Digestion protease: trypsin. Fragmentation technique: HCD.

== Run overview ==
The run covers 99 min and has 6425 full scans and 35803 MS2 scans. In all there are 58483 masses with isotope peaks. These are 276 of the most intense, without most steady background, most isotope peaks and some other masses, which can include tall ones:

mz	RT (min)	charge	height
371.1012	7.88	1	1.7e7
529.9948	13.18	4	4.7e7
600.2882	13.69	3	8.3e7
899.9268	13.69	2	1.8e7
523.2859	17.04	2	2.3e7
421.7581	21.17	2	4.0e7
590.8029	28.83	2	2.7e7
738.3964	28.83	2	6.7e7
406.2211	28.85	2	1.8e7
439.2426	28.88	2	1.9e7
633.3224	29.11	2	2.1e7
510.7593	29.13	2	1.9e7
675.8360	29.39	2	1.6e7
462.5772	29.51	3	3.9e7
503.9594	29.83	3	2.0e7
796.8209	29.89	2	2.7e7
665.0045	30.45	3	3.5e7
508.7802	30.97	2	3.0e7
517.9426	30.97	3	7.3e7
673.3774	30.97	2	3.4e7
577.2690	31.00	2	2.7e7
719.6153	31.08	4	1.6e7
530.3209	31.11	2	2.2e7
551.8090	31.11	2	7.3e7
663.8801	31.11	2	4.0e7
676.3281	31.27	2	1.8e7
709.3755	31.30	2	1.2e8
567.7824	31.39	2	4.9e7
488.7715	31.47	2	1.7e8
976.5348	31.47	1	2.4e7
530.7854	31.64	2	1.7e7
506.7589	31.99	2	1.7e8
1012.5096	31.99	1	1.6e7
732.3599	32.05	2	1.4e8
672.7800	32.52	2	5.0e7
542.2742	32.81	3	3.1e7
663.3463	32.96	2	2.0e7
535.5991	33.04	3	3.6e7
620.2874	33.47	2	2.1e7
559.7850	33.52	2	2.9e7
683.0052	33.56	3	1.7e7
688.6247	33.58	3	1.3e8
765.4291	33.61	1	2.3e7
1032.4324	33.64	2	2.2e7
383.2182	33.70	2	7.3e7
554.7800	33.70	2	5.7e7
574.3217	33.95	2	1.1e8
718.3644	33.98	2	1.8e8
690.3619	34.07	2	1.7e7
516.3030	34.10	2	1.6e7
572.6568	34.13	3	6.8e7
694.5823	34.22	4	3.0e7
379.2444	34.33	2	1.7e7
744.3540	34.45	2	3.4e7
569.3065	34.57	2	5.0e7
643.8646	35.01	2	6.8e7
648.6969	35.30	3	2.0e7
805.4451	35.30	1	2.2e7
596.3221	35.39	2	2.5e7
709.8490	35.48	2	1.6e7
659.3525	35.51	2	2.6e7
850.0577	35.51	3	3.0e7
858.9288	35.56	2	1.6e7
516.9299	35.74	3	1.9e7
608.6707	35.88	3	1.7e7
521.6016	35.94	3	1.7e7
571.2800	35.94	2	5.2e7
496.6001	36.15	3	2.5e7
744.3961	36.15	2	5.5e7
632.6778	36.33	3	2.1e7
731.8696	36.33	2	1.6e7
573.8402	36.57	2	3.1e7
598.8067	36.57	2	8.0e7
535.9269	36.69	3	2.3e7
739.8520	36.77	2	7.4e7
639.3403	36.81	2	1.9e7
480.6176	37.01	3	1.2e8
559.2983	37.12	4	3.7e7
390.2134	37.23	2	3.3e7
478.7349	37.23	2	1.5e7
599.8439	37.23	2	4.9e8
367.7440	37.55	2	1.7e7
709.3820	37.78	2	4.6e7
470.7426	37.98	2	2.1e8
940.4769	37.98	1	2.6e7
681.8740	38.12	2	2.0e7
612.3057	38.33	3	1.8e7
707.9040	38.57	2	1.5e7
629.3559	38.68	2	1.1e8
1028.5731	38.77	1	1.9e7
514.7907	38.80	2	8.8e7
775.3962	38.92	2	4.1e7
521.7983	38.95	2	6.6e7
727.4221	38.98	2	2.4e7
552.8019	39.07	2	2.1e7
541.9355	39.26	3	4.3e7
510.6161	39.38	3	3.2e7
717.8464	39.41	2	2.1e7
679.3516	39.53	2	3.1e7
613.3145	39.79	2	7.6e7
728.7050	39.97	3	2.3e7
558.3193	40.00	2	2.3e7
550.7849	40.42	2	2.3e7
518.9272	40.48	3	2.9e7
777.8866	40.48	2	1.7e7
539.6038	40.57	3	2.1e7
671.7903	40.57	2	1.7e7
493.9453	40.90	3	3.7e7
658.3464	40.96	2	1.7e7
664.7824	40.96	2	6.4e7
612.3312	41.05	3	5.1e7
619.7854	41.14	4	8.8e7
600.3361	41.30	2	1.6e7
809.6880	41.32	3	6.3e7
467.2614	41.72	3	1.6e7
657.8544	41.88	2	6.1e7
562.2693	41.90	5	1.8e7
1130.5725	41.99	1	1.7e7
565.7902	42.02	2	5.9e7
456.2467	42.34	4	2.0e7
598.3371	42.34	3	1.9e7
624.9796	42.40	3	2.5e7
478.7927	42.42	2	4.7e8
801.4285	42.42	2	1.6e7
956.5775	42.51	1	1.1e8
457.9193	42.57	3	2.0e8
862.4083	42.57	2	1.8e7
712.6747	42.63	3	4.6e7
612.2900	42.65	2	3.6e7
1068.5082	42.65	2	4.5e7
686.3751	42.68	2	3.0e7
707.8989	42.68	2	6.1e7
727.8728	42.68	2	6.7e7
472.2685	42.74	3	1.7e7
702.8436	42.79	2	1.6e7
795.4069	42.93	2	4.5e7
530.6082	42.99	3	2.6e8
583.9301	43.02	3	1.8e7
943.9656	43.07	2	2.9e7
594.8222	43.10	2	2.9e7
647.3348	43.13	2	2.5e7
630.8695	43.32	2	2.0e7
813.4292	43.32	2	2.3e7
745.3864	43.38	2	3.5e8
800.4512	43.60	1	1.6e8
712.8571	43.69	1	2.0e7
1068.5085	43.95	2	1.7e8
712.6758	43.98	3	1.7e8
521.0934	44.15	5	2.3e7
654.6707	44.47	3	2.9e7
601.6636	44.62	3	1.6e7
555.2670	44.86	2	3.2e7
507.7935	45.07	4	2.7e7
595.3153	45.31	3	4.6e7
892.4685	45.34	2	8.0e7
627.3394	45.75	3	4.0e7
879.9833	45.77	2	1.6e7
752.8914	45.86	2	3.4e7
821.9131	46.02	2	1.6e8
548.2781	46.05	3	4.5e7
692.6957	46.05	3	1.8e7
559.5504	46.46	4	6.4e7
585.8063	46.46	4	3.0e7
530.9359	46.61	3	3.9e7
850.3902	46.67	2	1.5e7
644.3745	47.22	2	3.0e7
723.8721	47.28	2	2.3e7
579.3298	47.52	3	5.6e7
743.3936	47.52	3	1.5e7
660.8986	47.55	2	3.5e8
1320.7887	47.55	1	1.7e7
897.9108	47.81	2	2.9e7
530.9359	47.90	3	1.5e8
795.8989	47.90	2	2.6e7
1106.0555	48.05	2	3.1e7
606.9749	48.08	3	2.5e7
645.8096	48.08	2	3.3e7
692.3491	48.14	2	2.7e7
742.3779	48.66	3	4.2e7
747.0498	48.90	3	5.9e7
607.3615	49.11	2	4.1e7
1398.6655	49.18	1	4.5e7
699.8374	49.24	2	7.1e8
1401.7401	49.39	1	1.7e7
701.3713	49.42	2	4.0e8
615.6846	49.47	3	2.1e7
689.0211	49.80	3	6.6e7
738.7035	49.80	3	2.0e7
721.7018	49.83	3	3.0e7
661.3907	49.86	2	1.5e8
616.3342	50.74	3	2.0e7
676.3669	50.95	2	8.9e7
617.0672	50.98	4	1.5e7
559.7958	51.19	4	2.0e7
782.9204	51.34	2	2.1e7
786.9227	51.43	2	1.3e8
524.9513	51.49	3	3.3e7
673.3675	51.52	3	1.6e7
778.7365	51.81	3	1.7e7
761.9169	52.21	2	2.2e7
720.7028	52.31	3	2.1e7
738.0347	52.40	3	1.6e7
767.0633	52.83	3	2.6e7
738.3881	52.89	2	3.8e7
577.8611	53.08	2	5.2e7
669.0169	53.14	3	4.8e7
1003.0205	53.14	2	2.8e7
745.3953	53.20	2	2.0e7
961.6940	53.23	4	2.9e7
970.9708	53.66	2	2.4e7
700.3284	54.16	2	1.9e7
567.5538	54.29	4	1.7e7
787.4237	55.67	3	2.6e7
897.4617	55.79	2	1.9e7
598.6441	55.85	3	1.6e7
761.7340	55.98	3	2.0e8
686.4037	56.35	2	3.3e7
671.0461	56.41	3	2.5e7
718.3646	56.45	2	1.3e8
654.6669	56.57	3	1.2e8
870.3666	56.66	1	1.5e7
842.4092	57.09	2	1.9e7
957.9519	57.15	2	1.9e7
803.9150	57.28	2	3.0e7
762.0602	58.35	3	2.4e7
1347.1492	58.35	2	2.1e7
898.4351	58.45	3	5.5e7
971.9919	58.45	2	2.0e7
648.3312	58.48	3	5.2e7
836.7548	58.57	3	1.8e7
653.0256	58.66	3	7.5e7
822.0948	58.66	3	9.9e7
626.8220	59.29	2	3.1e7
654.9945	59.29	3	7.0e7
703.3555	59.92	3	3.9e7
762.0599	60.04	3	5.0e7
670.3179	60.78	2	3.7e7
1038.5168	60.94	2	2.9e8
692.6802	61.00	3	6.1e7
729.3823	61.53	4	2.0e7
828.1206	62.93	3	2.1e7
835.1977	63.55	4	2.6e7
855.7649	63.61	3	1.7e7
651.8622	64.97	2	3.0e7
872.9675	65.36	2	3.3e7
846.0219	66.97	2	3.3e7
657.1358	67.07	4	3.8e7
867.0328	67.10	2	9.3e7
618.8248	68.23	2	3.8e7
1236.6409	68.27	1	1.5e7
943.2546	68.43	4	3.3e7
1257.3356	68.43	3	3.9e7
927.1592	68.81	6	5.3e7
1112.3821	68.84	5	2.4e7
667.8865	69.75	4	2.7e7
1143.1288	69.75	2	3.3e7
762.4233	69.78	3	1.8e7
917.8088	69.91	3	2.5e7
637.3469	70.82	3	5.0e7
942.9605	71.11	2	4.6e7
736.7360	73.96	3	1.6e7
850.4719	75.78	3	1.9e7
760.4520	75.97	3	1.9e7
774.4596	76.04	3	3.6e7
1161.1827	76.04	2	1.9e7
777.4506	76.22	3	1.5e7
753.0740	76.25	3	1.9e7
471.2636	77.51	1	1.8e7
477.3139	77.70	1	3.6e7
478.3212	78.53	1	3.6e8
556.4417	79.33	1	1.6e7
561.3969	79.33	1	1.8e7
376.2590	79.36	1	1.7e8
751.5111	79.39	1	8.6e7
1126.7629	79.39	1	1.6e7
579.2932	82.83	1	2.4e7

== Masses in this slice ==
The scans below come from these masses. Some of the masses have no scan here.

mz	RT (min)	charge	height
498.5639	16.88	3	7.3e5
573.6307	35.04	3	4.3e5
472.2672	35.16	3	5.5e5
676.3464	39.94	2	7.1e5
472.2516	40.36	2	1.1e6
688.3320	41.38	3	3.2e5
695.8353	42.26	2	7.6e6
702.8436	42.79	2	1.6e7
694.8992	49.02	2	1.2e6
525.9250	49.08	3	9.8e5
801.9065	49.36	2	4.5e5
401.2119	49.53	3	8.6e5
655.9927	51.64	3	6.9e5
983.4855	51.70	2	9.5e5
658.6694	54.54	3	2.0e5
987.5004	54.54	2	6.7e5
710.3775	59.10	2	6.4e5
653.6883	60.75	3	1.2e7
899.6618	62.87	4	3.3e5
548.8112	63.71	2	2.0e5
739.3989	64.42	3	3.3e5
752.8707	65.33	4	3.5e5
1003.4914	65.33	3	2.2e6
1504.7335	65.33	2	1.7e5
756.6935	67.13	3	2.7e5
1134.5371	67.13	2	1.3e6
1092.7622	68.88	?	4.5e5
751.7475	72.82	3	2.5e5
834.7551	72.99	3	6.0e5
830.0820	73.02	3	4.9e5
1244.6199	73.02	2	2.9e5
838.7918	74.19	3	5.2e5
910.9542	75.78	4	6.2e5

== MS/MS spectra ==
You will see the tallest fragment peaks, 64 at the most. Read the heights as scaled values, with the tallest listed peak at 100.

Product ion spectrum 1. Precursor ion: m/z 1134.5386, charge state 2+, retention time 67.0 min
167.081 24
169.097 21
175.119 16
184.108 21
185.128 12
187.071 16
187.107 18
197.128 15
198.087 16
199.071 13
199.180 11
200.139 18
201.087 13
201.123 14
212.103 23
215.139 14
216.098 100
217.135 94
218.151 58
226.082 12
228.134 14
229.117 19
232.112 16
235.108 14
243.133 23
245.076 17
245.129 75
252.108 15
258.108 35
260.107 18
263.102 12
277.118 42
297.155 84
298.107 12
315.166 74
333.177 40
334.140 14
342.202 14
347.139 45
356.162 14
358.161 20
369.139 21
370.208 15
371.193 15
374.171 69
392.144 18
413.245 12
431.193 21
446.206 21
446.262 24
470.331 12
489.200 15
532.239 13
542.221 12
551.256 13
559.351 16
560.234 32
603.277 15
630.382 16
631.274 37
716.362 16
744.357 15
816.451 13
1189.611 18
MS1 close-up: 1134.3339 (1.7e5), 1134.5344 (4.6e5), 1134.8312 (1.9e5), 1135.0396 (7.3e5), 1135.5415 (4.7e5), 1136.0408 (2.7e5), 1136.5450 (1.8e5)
Peak identities: y2 = 218.151; y3 = 333.177; y4 = 446.262; y5 = 559.351; y6 = 630.382; y8 = 816.451; y11 = 1189.611; b2 = 187.107; b3 = 315.166; b4 = 446.206; y2-H2O = 200.139; y2-NH3 = 201.123; b2-H2O = 169.097; b3-H2O = 297.155; int. GEA = 258.108; int. FEG = 334.140; int. LLD = 342.202; int. SQM = 347.139; int. MIE-H2O = 356.162; int. IED = 358.161; int. GEAL = 371.193; int. MIE = 374.171; int. EDF = 392.144; int. PFEG = 431.193; int. MIED = 489.200; int. PFEGE = 560.234; int. PFEGEA = 631.274
Assignment: VSQMIEDFEPFEGEALLDAK
Est. probability: 99%

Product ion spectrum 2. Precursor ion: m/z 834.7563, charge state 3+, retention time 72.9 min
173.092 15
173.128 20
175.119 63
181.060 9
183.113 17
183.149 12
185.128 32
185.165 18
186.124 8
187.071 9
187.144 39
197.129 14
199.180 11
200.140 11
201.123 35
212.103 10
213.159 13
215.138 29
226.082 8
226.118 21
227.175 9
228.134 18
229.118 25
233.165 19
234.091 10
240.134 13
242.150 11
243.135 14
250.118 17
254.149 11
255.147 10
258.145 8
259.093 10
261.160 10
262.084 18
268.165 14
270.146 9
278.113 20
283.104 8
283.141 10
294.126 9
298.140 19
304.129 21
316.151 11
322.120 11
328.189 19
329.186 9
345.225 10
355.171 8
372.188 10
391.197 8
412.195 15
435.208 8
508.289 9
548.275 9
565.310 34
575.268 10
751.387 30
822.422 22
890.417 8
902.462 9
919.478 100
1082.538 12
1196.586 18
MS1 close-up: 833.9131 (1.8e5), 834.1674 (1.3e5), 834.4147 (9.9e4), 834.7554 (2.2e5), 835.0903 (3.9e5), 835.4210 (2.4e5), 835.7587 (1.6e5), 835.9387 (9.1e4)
Peak identities: y1 = 175.119; y3 = 345.225; y4 = 508.289; y5 = 565.310; y6 = 751.387; y7 = 822.422; y8 = 919.478; y9 = 1082.538; y10 = 1196.586; b2 = 185.128; y5-NH3 = 548.275; y8-NH3 = 902.462; b3-H2O = 254.149; b5-H2O = 575.268; b8-H2O = 890.417; int. GYG = 278.113; int. LDS-H2O = 298.140; int. LDS = 316.151; int. LNY = 391.197; int. PAWG = 412.195; int. C(+71.04)FL = 435.208
Assignment: LASC(+71.04)FLDSLATLNYPAWGYGLR
Est. probability: 35%

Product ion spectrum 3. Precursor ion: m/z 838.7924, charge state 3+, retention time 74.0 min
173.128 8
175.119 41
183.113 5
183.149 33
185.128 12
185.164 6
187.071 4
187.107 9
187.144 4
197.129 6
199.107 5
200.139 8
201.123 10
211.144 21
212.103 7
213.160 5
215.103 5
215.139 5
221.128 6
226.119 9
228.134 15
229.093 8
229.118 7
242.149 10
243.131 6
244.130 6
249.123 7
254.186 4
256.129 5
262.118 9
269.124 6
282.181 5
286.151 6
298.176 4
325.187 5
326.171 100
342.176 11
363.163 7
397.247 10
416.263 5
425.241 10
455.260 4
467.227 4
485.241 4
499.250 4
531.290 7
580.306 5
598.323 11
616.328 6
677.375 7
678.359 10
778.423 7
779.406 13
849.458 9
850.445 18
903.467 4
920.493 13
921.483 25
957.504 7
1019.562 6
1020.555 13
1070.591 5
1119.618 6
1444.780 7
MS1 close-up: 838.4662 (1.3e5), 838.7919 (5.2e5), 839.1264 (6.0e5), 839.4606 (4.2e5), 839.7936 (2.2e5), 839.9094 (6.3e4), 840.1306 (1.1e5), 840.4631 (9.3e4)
Peak identities: y1 = 175.119; y3 = 416.263; y4 = 531.290; y5 = 678.359; y6 = 779.406; y7 = 850.445; y8 = 921.483; y9 = 1020.555; y10 = 1119.618; y13 = 1444.780; b2 = 185.128; b3 = 242.149; b7 = 616.328; b10 = 957.504; b11 = 1070.591; y2-NH3 = 286.151; y8-H2O = 903.467; b4-H2O = 325.187; b6-H2O = 499.250; b7-H2O = 598.323; int. AAT-H2O = 226.119; int. AAT = 244.130; int. PLD = 326.171; int. INN = 342.176; int. PLDV = 425.241; int. INNL = 455.260
Assignment: LAGTSSVINNLPLDVVAATFN(+0.98)LQR
Est. probability: 95%

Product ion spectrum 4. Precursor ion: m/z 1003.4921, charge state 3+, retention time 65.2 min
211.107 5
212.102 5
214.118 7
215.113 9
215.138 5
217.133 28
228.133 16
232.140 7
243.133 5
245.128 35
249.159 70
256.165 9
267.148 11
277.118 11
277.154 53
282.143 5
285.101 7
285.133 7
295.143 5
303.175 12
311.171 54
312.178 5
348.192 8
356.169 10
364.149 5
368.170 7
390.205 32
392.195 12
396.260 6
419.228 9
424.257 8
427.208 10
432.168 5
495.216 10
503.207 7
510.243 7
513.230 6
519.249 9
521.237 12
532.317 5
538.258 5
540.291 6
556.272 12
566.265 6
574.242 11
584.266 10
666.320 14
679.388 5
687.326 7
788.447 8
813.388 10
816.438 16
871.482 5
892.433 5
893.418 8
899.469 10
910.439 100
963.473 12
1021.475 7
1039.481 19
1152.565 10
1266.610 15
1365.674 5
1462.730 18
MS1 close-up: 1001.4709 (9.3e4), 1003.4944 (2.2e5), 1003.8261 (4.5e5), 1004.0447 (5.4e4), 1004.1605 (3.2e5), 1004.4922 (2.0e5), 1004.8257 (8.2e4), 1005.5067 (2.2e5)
Peak identities: y2 = 232.140; y3 = 303.175; y4 = 390.205; y5 = 519.249; y6 = 666.320; y7 = 813.388; y8 = 910.439; y9 = 1039.481; y10 = 1152.565; y11 = 1266.610; y12 = 1365.674; y13 = 1462.730; b2 = 277.154; b5 = 532.317; b7 = 816.438; b8 = 963.473; y2-NH3 = 215.113; y8-H2O = 892.433; y8-NH3 = 893.418; y9-H2O = 1021.475; b8-CH4SO = 899.469; a2 = 249.159; a7 = 788.447; int. VN = 214.118; int. LE-CO = 215.138; int. PF-CO = 217.133; int. NL = 228.133; int. LE = 243.133; int. PF = 245.128; int. IAA = 256.165; int. FF-CO = 267.148; int. FE = 277.118; int. PPS = 282.143; int. HM(+15.99) = 285.101; int. FH = 285.133; int. FF = 295.143; int. PVN = 311.171; int. YIA = 348.192; int. AFH = 356.169; int. FES = 364.149; int. PFF = 392.195; int. YIAA = 419.228; int. PVNL = 424.257; int. AAFH = 427.208; int. FHM(+15.99) = 432.168; int. AFHM(+15.99) = 503.207; int. PPSSGS = 513.230; int. EPFF = 521.237
Assignment: LYIAAFHM(+15.99)PPSSGSAPVNLEPFFESAGR
Est. probability: 99%

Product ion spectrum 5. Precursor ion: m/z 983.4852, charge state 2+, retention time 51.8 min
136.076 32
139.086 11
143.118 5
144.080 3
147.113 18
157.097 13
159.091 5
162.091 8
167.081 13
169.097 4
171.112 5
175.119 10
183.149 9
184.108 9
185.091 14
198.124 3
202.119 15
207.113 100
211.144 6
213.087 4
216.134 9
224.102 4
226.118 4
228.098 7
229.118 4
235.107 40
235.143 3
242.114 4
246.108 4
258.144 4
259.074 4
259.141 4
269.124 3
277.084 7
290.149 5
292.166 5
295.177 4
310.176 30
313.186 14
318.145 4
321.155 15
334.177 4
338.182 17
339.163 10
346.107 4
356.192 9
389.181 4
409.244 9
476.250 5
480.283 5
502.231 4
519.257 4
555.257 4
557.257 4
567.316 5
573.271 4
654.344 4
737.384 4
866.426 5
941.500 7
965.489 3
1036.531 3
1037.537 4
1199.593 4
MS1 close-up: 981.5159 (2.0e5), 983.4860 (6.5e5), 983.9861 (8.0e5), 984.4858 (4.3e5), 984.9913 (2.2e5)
Peak identities: y1 = 147.113; y2 = 310.176; y3 = 409.244; y4 = 480.283; y5 = 567.316; y6 = 654.344; b2 = 235.107; y2-H2O = 292.166; y7-CH4SO = 737.384; y8-CH4SO = 866.426; y9-CH4SO = 965.489; y10-CH4SO = 1036.531; y11-CH4SO = 1199.593; a2 = 207.113; int. AV-CO = 143.118; int. PS-CO = 157.097; int. PS-H2O = 167.081; int. AV = 171.112; int. LP-CO = 183.149; int. PS = 185.091; int. LP = 211.144; int. SSA-H2O = 228.098; int. VE = 229.118; int. SSA = 246.108; int. SAV = 258.144; int. EM(+15.99)-H2O = 259.074; int. SK(+43.01) = 259.141; int. EM(+15.99) = 277.084; int. YAV = 334.177; int. PSK(+43.01)-H2O = 338.182; int. PSK(+43.01) = 356.192; int. PSK(+43.01)Y = 519.257; Y immonium = 136.076; y10-CH4SO isotope = 1037.537
Assignment: SFLPSK(+43.01)YAVEM(+15.99)SSAVYK
Est. probability: 85%

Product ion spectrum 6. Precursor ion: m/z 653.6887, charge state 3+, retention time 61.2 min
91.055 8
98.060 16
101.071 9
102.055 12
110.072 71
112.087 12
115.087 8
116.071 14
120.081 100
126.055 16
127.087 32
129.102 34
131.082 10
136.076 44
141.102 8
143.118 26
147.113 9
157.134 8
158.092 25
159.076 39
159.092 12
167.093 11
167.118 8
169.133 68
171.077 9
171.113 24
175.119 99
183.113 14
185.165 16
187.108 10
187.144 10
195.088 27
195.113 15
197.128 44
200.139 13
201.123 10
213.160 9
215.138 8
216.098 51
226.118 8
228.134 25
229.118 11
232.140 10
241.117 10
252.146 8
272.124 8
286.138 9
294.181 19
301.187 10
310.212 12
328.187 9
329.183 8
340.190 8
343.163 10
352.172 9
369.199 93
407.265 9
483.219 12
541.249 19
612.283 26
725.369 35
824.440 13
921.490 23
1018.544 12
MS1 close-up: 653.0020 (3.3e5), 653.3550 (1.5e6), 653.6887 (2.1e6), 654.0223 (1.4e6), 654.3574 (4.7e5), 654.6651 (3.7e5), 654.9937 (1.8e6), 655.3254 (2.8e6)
Peak identities: y1 = 175.119; y3 = 369.199; b2 = 159.076; b3 = 216.098; b4 = 329.183; y1-NH3 = 158.092; y3-NH3 = 352.172; b6-H2O = 483.219; a2 = 131.082; a4 = 301.187; int. GGL = 228.134; int. GDV = 272.124; int. LGD = 286.138; int. DVL = 328.187; int. GLGD = 343.163; H immonium = 110.072; R-NH3 immonium = 112.087
Assignment: TGGLGDVLGGLPPALSANGHR
Est. probability: 70%

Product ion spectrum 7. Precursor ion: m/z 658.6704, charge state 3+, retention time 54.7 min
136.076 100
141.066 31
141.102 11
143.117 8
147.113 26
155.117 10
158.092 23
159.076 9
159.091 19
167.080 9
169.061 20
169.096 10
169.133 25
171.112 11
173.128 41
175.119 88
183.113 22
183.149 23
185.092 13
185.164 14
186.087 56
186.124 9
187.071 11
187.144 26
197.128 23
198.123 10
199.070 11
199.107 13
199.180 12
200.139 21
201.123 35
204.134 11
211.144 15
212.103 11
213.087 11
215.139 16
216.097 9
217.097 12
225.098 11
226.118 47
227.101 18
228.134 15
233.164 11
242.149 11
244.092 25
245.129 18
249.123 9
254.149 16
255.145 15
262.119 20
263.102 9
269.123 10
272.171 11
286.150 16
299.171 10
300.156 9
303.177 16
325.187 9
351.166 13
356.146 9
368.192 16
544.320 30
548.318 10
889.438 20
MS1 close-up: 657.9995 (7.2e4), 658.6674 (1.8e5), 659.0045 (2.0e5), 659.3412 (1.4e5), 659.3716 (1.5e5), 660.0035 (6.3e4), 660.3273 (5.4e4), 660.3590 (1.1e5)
Peak identities: y1 = 175.119; y2 = 303.177; y4 = 544.320; y7 = 889.438; b2 = 186.087; b3 = 299.171; y2-NH3 = 286.150; b2-NH3 = 169.061; b4-H2O = 368.192; a2 = 158.092; int. PQV = 325.187
Assignment: ANLSIFDPQVTEDQIQR
Est. probability: 90%

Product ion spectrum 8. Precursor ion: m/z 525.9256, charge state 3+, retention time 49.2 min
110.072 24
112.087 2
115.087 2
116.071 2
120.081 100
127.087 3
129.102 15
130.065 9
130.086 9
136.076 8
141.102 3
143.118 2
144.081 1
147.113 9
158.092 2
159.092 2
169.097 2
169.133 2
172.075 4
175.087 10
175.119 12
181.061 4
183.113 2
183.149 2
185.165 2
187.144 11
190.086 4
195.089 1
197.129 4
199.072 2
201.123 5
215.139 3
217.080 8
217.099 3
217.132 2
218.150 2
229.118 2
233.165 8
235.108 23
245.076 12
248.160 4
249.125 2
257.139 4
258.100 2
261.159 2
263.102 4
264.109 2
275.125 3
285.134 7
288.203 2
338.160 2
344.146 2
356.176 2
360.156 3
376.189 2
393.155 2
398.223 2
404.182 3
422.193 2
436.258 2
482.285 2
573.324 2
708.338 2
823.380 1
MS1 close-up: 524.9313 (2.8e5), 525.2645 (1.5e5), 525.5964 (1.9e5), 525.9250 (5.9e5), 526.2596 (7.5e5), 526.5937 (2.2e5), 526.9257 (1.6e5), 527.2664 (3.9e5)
Peak identities: y1 = 147.113; y2 = 218.150; y4 = 436.258; b2 = 263.102; y1-H2O = 129.102; y1-NH3 = 130.086; y2-NH3 = 201.123; a2 = 235.108; int. DE-CO = 217.080; int. EV = 229.118; int. LF-CO = 233.165; int. DE = 245.076; int. FH-CO = 257.139; int. LF = 261.159; int. HH = 275.125; int. FH = 285.134; int. DEV = 344.146; int. FHH = 422.193; H immonium = 110.072; F immonium = 120.081
Assignment: DFDEVLFHHFAAK
Est. probability: 90%

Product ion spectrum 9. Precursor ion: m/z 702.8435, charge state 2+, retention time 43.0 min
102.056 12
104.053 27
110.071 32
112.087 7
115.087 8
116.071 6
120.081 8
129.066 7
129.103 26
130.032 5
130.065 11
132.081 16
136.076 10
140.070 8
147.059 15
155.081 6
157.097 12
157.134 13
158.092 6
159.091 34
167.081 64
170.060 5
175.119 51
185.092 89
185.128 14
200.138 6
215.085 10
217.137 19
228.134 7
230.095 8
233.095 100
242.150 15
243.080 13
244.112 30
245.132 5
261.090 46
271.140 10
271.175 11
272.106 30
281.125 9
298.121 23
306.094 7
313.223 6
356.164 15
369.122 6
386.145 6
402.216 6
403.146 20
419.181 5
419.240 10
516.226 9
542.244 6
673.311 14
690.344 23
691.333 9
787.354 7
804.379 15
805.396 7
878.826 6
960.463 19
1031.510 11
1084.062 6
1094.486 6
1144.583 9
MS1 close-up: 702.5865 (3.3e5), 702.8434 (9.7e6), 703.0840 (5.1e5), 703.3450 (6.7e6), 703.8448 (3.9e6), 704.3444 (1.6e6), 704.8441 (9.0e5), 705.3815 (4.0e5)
Peak identities: y1 = 175.119; y3 = 419.240; y5 = 690.344; y6 = 804.379; y8 = 960.463; y9 = 1031.510; y10 = 1144.583; b2 = 261.090; y1-NH3 = 158.092; y2-NH3 = 271.175; y3-NH3 = 402.216; y5-NH3 = 673.311; y6-NH3 = 787.354; b2-H2O = 243.080; b3-H2O = 356.164; a1 = 102.056; a2 = 233.095; int. AGV = 228.134; int. LAG = 242.150; int. GVN = 271.140; int. NPC(+71.04) = 386.145; int. PC(+71.04)M = 403.146; int. PC(+71.04)MI = 516.226; M immonium = 104.053; R-NH3 immonium = 112.087
Assignment: EMLAGVNPC(+71.04)MIR
Est. probability: 75%

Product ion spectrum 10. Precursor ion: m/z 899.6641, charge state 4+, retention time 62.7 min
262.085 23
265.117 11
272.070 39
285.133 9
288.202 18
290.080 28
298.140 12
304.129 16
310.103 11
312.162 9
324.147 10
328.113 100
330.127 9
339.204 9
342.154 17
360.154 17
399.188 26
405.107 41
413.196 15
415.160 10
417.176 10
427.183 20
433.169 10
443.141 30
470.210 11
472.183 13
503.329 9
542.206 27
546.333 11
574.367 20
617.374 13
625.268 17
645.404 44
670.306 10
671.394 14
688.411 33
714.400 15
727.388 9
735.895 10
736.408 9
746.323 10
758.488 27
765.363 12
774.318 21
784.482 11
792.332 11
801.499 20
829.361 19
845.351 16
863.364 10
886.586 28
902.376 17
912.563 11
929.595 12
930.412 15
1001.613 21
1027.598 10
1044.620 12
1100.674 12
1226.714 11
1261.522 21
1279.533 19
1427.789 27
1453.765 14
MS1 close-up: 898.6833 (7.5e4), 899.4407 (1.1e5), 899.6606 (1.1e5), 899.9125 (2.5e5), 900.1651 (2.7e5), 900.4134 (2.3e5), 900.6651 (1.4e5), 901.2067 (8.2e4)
Peak identities: no assignments
Assignment: not identified

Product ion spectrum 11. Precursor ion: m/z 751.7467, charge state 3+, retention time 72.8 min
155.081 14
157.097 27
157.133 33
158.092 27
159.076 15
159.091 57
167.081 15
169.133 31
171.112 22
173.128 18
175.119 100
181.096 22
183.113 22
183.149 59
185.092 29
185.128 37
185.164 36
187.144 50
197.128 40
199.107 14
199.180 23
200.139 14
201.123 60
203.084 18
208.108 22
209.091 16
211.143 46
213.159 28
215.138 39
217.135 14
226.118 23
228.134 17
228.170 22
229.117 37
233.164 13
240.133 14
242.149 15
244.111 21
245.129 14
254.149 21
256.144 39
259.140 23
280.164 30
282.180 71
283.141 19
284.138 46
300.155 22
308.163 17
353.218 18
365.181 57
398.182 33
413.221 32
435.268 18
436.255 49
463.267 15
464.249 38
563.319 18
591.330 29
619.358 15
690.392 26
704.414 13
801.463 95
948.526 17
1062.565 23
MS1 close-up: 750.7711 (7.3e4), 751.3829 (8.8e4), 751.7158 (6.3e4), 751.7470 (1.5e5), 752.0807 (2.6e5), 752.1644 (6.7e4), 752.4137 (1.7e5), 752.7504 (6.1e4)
Peak identities: y1 = 175.119; y5 = 591.330; y6 = 704.414; y7 = 801.463; y8 = 948.526; y9 = 1062.565; b2 = 226.118; y1-NH3 = 158.092; y2-NH3 = 259.140; b2-H2O = 208.108; b2-NH3 = 209.091; b3-NH3 = 308.163; b4-NH3 = 365.181; b5-H2O = 463.267; b5-NH3 = 464.249; b6-NH3 = 563.319; b7-H2O = 619.358; b8-H2O = 690.392; int. VGA = 228.134; int. GAI = 242.149; int. PVG = 254.149; int. PLA = 282.180; int. PVGV = 353.218; int. PWN = 398.182; int. PLAM = 413.221; W immonium = 159.091
Assignment: QPVGVVGAISPWNFPLAMITR
Est. probability: 90%

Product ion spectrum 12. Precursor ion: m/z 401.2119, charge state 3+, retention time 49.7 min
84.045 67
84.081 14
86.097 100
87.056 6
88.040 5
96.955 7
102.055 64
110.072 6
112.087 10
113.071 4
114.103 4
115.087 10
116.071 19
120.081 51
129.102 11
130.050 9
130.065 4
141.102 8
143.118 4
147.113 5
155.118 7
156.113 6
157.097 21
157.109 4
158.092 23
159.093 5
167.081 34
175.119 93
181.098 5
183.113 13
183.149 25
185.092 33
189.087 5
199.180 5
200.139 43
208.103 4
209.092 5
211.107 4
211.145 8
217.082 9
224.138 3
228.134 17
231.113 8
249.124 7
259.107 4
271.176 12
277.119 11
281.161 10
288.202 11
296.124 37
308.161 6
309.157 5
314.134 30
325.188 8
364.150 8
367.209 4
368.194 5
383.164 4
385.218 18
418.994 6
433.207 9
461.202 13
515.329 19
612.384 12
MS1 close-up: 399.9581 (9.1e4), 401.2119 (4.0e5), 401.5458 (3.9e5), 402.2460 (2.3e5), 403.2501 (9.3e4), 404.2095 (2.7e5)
Peak identities: y1 = 175.119; y2 = 288.202; y4 = 515.329; y5 = 612.384; b2 = 185.092; b3 = 314.134; b4 = 461.202; y1-H2O = 157.109; y1-NH3 = 158.092; y2-NH3 = 271.176; y3-NH3 = 385.218; b2-H2O = 167.081; b3-H2O = 296.124; a2 = 157.097; a4 = 433.207; int. PI-CO = 183.149; int. SE-CO = 189.087; int. IN-CO = 200.139; int. PI = 211.145; int. SE = 217.082; int. IN = 228.134; int. EF-CO = 249.124; int. EF-H2O = 259.107; int. EF = 277.119; int. PIN = 325.188; int. SEF = 364.150; E-H2O immonium = 84.045; L/I immonium = 86.097; N immonium = 87.056; E immonium = 102.055; R-NH3 immonium = 112.087; F immonium = 120.081
Assignment: PSEFEPINLR
Est. probability: 99%

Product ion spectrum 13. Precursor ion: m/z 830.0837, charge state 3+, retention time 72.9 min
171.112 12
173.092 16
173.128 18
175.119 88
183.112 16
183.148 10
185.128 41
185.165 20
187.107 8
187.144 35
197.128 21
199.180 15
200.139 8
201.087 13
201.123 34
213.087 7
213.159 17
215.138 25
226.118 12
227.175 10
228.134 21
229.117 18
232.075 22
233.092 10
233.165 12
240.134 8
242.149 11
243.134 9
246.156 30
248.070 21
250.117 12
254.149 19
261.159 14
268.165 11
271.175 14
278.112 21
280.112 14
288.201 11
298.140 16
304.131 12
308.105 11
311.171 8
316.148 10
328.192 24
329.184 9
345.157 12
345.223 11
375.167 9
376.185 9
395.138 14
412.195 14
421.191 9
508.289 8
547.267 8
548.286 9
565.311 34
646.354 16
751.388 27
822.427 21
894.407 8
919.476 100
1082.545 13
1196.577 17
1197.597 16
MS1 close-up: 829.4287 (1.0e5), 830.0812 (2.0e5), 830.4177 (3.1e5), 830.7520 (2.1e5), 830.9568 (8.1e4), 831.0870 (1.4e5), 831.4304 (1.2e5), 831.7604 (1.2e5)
Peak identities: y1 = 175.119; y2 = 288.201; y3 = 345.223; y4 = 508.289; y5 = 565.311; y6 = 751.388; y7 = 822.427; y8 = 919.476; y9 = 1082.545; y10 = 1196.577; b2 = 185.128; b8 = 894.407; y2-NH3 = 271.175; y3-NH3 = 328.192; y5-NH3 = 548.286; b3-H2O = 254.149; int. GYG = 278.112; int. LDS-H2O = 298.140; int. TLN-H2O = 311.171; int. LDS = 316.148; int. TLN = 329.184; int. NYP = 375.167; int. FLD = 376.185; int. SC(+57.02)F = 395.138; int. PAWG = 412.195; int. C(+57.02)FL = 421.191
Assignment: LASC(+57.02)FLDSLATLNYPAWGYGLR
Est. probability: 99%

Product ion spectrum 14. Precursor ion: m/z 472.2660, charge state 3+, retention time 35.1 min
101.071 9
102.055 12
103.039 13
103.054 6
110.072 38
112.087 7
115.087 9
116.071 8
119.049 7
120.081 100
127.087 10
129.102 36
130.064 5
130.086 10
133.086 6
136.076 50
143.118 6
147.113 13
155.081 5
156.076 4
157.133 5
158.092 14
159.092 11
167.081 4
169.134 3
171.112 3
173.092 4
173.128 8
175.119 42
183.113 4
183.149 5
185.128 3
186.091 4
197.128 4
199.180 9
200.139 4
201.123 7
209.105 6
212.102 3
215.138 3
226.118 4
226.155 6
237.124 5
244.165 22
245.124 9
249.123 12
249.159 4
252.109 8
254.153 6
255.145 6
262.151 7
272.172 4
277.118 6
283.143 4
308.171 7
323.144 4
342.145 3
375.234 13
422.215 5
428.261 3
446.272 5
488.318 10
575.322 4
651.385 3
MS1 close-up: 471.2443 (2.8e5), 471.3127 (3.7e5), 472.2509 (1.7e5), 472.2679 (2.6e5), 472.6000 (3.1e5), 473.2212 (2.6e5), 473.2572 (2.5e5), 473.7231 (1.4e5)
Peak identities: y1 = 175.119; y2 = 262.151; y3 = 375.234; y4 = 488.318; y5 = 651.385; b2 = 171.112; b3 = 308.171; b4 = 422.215; y1-NH3 = 158.092; y2-NH3 = 245.124; a2 = 143.118; int. AHN = 323.144; Q immonium = 101.071; H immonium = 110.072; R-NH3 immonium = 112.087; Y immonium = 136.076
Assignment: VAHNLQTYLLSR
Est. probability: 99%

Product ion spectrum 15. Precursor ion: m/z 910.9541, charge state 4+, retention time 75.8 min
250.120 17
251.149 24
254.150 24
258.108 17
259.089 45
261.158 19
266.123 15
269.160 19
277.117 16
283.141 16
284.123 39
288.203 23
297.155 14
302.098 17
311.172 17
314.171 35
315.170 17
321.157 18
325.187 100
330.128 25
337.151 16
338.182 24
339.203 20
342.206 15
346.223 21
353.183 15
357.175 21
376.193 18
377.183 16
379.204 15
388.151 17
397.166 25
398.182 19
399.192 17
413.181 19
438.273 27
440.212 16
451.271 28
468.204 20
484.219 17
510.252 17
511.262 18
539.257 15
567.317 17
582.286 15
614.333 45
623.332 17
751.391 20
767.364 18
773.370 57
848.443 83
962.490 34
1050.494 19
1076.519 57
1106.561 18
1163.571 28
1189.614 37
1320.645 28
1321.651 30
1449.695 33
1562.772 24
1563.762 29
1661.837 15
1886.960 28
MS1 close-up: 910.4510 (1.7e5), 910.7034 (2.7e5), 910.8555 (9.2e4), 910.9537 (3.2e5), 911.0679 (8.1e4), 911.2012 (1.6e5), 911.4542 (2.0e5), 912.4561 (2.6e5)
Peak identities: y2 = 338.182; y3 = 451.271; y4 = 614.333; y5 = 751.391; y5²⁺ = 376.193; y6 = 848.443; y7 = 962.490; y8 = 1076.519; y9 = 1189.614; y10 = 1320.645; y11 = 1449.695; y12 = 1562.772; y13 = 1661.837; y15 = 1886.960; b3 = 314.171; y2-NH3 = 321.157; y12-NH3²⁺ = 773.370; int. GPE = 284.123; int. VPQ = 325.187; int. AEE = 330.128; int. PHY = 398.182; int. PEW = 413.181; int. IVPQ = 438.273; int. PEWA = 484.219; int. PQVLE = 567.317; y10 isotope = 1321.651; y12 isotope = 1563.762
Assignment: LAEEFGPEWAM(+15.99)QHIVPQVLEMINNPHYLYR
Est. probability: 90%

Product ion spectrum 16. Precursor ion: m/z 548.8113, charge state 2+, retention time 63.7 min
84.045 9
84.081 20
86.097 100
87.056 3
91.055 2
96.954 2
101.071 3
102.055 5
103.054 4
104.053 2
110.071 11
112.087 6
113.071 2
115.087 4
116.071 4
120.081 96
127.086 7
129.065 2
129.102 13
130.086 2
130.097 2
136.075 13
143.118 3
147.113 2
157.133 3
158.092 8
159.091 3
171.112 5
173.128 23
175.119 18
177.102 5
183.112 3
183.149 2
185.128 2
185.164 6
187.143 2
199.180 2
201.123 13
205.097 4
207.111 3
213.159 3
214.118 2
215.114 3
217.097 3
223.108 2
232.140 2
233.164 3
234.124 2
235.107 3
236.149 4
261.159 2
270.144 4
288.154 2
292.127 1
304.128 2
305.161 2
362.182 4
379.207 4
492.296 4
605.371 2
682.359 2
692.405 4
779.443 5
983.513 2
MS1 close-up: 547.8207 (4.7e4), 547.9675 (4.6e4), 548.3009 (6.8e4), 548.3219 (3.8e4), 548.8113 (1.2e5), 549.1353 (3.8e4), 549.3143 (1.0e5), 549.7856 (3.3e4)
Peak identities: y1 = 175.119; y2 = 232.140; y3 = 379.207; y4 = 492.296; y5 = 605.371; y6 = 692.405; y7 = 779.443; y9 = 983.513; b2 = 171.112; y1-NH3 = 158.092; y2-NH3 = 215.114; y3-NH3 = 362.182; a2 = 143.118; int. SL-CO = 173.128; int. GF-CO = 177.102; int. SL-H2O = 183.112; int. SL = 201.123; int. GF = 205.097; int. FS-CO = 207.111; int. FS-H2O = 217.097; int. LF-CO = 233.164; int. FS = 235.107; int. LF = 261.159; int. SSL-H2O = 270.144; int. SSL = 288.154; int. GFS = 292.127; L/I immonium = 86.097; R-NH3 immonium = 112.087; F immonium = 120.081
Assignment: LGFSSLLFGR
Est. probability: 99%

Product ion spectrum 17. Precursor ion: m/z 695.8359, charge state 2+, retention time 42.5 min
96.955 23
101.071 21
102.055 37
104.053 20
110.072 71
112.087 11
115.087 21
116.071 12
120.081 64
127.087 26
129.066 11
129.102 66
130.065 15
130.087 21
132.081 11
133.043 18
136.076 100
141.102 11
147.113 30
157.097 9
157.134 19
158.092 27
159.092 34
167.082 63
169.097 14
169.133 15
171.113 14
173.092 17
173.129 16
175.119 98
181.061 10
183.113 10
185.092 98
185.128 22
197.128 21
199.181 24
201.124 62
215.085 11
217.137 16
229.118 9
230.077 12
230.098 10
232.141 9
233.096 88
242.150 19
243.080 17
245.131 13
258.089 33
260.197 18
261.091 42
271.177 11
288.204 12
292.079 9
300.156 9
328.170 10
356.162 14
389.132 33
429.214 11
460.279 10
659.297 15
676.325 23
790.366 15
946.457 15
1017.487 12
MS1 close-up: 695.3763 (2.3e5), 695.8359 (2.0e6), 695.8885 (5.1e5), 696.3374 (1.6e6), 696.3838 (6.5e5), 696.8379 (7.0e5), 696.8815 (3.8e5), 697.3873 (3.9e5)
Peak identities: y1 = 175.119; y2 = 288.204; y5 = 676.325; y6 = 790.366; y8 = 946.457; y9 = 1017.487; b2 = 261.091; y1-NH3 = 158.092; y2-NH3 = 271.177; y5-NH3 = 659.297; b2-H2O = 243.080; b3-H2O = 356.162; a1 = 102.055; a2 = 233.096; int. LAG = 242.150; int. PC(+57.02)M = 389.132; M immonium = 104.053; R-NH3 immonium = 112.087; C(cam) immonium = 133.043
Assignment: EMLAGVNPC(+57.02)MIR
Est. probability: 99%

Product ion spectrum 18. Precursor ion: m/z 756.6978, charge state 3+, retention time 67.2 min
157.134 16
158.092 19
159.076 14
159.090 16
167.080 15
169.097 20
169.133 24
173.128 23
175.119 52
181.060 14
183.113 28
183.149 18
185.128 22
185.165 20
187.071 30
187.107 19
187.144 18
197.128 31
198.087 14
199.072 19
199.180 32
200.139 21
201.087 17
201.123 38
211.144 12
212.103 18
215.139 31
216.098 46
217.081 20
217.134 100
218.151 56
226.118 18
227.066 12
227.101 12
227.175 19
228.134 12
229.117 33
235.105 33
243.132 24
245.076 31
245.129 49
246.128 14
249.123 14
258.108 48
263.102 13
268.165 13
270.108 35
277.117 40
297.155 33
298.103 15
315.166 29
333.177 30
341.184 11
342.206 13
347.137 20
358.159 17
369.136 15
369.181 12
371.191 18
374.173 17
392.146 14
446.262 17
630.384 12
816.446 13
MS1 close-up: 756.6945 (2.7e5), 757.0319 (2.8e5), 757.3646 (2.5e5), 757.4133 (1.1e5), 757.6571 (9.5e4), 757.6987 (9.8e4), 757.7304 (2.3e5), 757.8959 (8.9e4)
The same neutral mass as scan 1, at another charge and at about the same time. Recurring here: scan 1's b2, b3, y2, y3, y4, y6 and y8.
Peak identities: y2 = 218.151; y3 = 333.177; y4 = 446.262; y6 = 630.384; y8 = 816.446; b2 = 187.107; b3 = 315.166; y2-H2O = 200.139; y2-NH3 = 201.123; b2-H2O = 169.097; b3-H2O = 297.155
Assignment: VSQMIEDFEPFEGEALLDAK
Est. probability: 90%

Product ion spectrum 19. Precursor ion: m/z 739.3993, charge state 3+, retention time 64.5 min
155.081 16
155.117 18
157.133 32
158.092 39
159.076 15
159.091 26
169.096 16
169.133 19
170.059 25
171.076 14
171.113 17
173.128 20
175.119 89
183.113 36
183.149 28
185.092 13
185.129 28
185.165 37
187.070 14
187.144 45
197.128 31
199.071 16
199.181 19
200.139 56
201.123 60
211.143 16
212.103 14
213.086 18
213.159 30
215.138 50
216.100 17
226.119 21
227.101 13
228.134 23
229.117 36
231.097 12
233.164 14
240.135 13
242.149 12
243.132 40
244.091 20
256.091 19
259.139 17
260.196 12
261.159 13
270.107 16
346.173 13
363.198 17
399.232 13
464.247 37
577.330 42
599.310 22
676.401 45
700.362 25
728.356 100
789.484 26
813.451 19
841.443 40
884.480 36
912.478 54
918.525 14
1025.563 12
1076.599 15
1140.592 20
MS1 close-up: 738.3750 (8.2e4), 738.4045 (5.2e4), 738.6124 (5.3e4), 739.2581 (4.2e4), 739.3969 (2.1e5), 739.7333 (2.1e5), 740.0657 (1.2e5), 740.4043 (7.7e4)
Peak identities: y1 = 175.119; y3 = 363.198; y4 = 464.247; y5 = 577.330; y6 = 676.401; y7 = 789.484; y8 = 918.525; y10 = 1076.599; b3 = 399.232; b5 = 599.310; b6 = 728.356; b7 = 841.443; b8 = 912.478; b9 = 1025.563; b10 = 1140.592; y1-NH3 = 158.092; y2-NH3 = 259.139; y3-NH3 = 346.173; a6 = 700.362; a7 = 813.451; a8 = 884.480
Assignment: RIEAEELALDGTEIVITSTR
Est. probability: 99%

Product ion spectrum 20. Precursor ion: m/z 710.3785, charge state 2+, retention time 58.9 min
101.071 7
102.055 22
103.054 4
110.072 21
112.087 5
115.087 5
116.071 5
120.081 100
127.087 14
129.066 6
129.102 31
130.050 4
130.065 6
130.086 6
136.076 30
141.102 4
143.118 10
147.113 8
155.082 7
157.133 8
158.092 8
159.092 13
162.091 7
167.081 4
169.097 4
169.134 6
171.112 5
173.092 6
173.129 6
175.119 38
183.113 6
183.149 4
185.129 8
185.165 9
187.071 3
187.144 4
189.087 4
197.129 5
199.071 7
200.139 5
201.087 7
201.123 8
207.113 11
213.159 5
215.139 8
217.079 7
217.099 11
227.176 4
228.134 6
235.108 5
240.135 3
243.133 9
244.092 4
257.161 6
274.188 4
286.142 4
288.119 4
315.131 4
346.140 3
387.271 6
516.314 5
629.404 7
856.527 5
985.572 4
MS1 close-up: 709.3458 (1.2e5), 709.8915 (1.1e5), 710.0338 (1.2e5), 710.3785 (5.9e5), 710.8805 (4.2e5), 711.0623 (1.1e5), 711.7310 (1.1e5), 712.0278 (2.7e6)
Peak identities: y1 = 175.119; y2 = 274.188; y3 = 387.271; y4 = 516.314; y5 = 629.404; y7 = 856.527; y8 = 985.572; b2 = 235.108; y1-NH3 = 158.092; y2-NH3 = 257.161; b2-H2O = 217.099; b3-H2O = 346.140; a2 = 207.113; int. SEA = 288.119; int. AEN = 315.131; E immonium = 102.055; R-NH3 immonium = 112.087; F immonium = 120.081
Assignment: FSEAENLLEIVR
Est. probability: 99%

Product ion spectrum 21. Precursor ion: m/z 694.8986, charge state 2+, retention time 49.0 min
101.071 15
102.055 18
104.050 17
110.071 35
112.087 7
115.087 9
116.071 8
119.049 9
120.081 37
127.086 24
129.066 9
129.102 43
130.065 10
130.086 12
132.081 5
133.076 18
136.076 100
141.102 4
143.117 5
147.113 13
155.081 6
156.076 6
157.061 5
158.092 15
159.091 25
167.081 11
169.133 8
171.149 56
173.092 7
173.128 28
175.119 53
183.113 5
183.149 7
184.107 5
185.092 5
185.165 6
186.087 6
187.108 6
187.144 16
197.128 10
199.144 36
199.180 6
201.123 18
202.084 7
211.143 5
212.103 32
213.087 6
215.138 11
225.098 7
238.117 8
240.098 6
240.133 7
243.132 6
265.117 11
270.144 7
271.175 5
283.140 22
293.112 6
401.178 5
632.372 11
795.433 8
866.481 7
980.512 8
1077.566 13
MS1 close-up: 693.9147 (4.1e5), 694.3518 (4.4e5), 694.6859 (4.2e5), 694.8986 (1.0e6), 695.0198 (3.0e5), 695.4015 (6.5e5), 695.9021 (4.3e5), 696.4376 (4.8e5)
Peak identities: y1 = 175.119; y6 = 632.372; y7 = 795.433; y9 = 980.512; y10 = 1077.566; b2 = 199.144; y1-NH3 = 158.092; y2-NH3 = 271.175; a2 = 171.149; int. PNA = 283.140; R-NH3 immonium = 112.087; Y immonium = 136.076
Assignment: VVIPNAYGLSSLR
Est. probability: 99%

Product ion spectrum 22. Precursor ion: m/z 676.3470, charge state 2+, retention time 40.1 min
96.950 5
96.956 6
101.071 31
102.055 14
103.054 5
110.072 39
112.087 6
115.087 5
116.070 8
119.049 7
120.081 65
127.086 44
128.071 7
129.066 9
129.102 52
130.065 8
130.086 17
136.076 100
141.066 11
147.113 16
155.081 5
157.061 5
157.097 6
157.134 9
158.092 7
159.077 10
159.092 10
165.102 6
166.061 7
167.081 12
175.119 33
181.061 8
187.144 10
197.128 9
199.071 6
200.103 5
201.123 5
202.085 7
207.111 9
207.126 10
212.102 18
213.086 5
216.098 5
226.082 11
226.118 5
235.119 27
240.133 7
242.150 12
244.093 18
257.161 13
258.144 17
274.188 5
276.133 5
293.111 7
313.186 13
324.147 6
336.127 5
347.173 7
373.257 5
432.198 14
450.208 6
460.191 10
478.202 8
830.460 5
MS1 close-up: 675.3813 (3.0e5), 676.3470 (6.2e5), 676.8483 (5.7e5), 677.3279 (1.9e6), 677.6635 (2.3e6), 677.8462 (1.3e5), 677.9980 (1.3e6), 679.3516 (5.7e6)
Peak identities: y1 = 175.119; y2 = 274.188; y3 = 373.257; b2 = 159.077; y1-NH3 = 158.092; y2-NH3 = 257.161; b2-H2O = 141.066; b3-H2O = 212.102; E immonium = 102.055; R-NH3 immonium = 112.087; Y immonium = 136.076
Assignment: ASAYETLNEVVR
Est. probability: 90%

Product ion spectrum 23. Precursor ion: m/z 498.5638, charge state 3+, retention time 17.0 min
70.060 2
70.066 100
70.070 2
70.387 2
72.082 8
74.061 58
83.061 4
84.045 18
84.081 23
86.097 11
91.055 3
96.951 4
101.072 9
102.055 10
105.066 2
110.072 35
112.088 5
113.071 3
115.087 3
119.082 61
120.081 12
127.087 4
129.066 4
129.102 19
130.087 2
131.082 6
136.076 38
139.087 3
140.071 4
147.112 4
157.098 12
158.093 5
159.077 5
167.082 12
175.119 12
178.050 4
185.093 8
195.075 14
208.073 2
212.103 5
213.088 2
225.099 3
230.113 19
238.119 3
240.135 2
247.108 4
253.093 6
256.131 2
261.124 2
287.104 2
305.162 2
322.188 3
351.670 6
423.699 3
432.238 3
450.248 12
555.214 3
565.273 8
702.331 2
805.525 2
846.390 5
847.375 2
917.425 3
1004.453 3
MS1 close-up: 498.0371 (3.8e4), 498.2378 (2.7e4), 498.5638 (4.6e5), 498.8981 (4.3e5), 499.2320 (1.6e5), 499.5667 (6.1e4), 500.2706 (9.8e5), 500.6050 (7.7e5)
Peak identities: y1 = 175.119; y2 = 322.188; y3 = 450.248; y4 = 565.273; y5 = 702.331; y5²⁺ = 351.670; y7 = 846.390; y7²⁺ = 423.699; y8 = 917.425; y9 = 1004.453; b2 = 230.113; y1-NH3 = 158.093; y2-NH3 = 305.162; y3-H2O = 432.238; b2-H2O = 212.103; b2-NH3 = 213.088; a1 = 74.061; int. AG = 129.066; int. SA-CO = 131.082; int. PS-CO = 157.098; int. SA = 159.077; int. PS-H2O = 167.082; int. PS = 185.093; int. SH = 225.099; int. PSA-H2O = 238.119; int. HD = 253.093; int. PSA = 256.131; int. YP = 261.124; P immonium = 70.066; Q-NH3 immonium = 84.045; Q immonium = 101.072; H immonium = 110.072; R-NH3 immonium = 112.088; F immonium = 120.081; Y immonium = 136.076
Assignment: TQYPSAGSHDQFR
Est. probability: 99%

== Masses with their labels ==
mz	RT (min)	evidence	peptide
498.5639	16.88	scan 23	TQYPSAGSHDQFR
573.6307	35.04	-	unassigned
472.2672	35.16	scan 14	VAHNLQTYLLSR
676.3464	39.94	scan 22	ASAYETLNEVVR
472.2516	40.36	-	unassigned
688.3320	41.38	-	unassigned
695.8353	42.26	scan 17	EMLAGVNPC(+57.02)MIR
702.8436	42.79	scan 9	EMLAGVNPC(+71.04)MIR (uncertain)
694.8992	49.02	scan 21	VVIPNAYGLSSLR
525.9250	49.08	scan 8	DFDEVLFHHFAAK
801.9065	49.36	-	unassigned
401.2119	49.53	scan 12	PSEFEPINLR
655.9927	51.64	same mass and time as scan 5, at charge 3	SFLPSK(+43.01)YAVEM(+15.99)SSAVYK
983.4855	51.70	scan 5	SFLPSK(+43.01)YAVEM(+15.99)SSAVYK
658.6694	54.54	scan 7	ANLSIFDPQVTEDQIQR
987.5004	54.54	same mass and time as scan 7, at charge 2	ANLSIFDPQVTEDQIQR
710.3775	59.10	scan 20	FSEAENLLEIVR
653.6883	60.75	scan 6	TGGLGDVLGGLPPALSANGHR (uncertain)
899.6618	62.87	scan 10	unassigned
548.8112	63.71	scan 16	LGFSSLLFGR
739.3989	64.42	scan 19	RIEAEELALDGTEIVITSTR
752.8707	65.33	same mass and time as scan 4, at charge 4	LYIAAFHM(+15.99)PPSSGSAPVNLEPFFESAGR
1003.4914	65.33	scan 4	LYIAAFHM(+15.99)PPSSGSAPVNLEPFFESAGR
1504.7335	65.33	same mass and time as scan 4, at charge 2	LYIAAFHM(+15.99)PPSSGSAPVNLEPFFESAGR
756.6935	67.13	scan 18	VSQMIEDFEPFEGEALLDAK
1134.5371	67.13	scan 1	VSQMIEDFEPFEGEALLDAK
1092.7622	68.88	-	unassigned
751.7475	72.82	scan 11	QPVGVVGAISPWNFPLAMITR
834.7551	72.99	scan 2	LASC(+71.04)FLDSLATLNYPAWGYGLR (only a guess)
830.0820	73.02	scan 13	LASC(+57.02)FLDSLATLNYPAWGYGLR
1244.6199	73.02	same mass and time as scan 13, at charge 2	LASC(+57.02)FLDSLATLNYPAWGYGLR
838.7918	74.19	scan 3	LAGTSSVINNLPLDVVAATFN(+0.98)LQR
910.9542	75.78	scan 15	LAEEFGPEWAM(+15.99)QHIVPQVLEMINNPHYLYR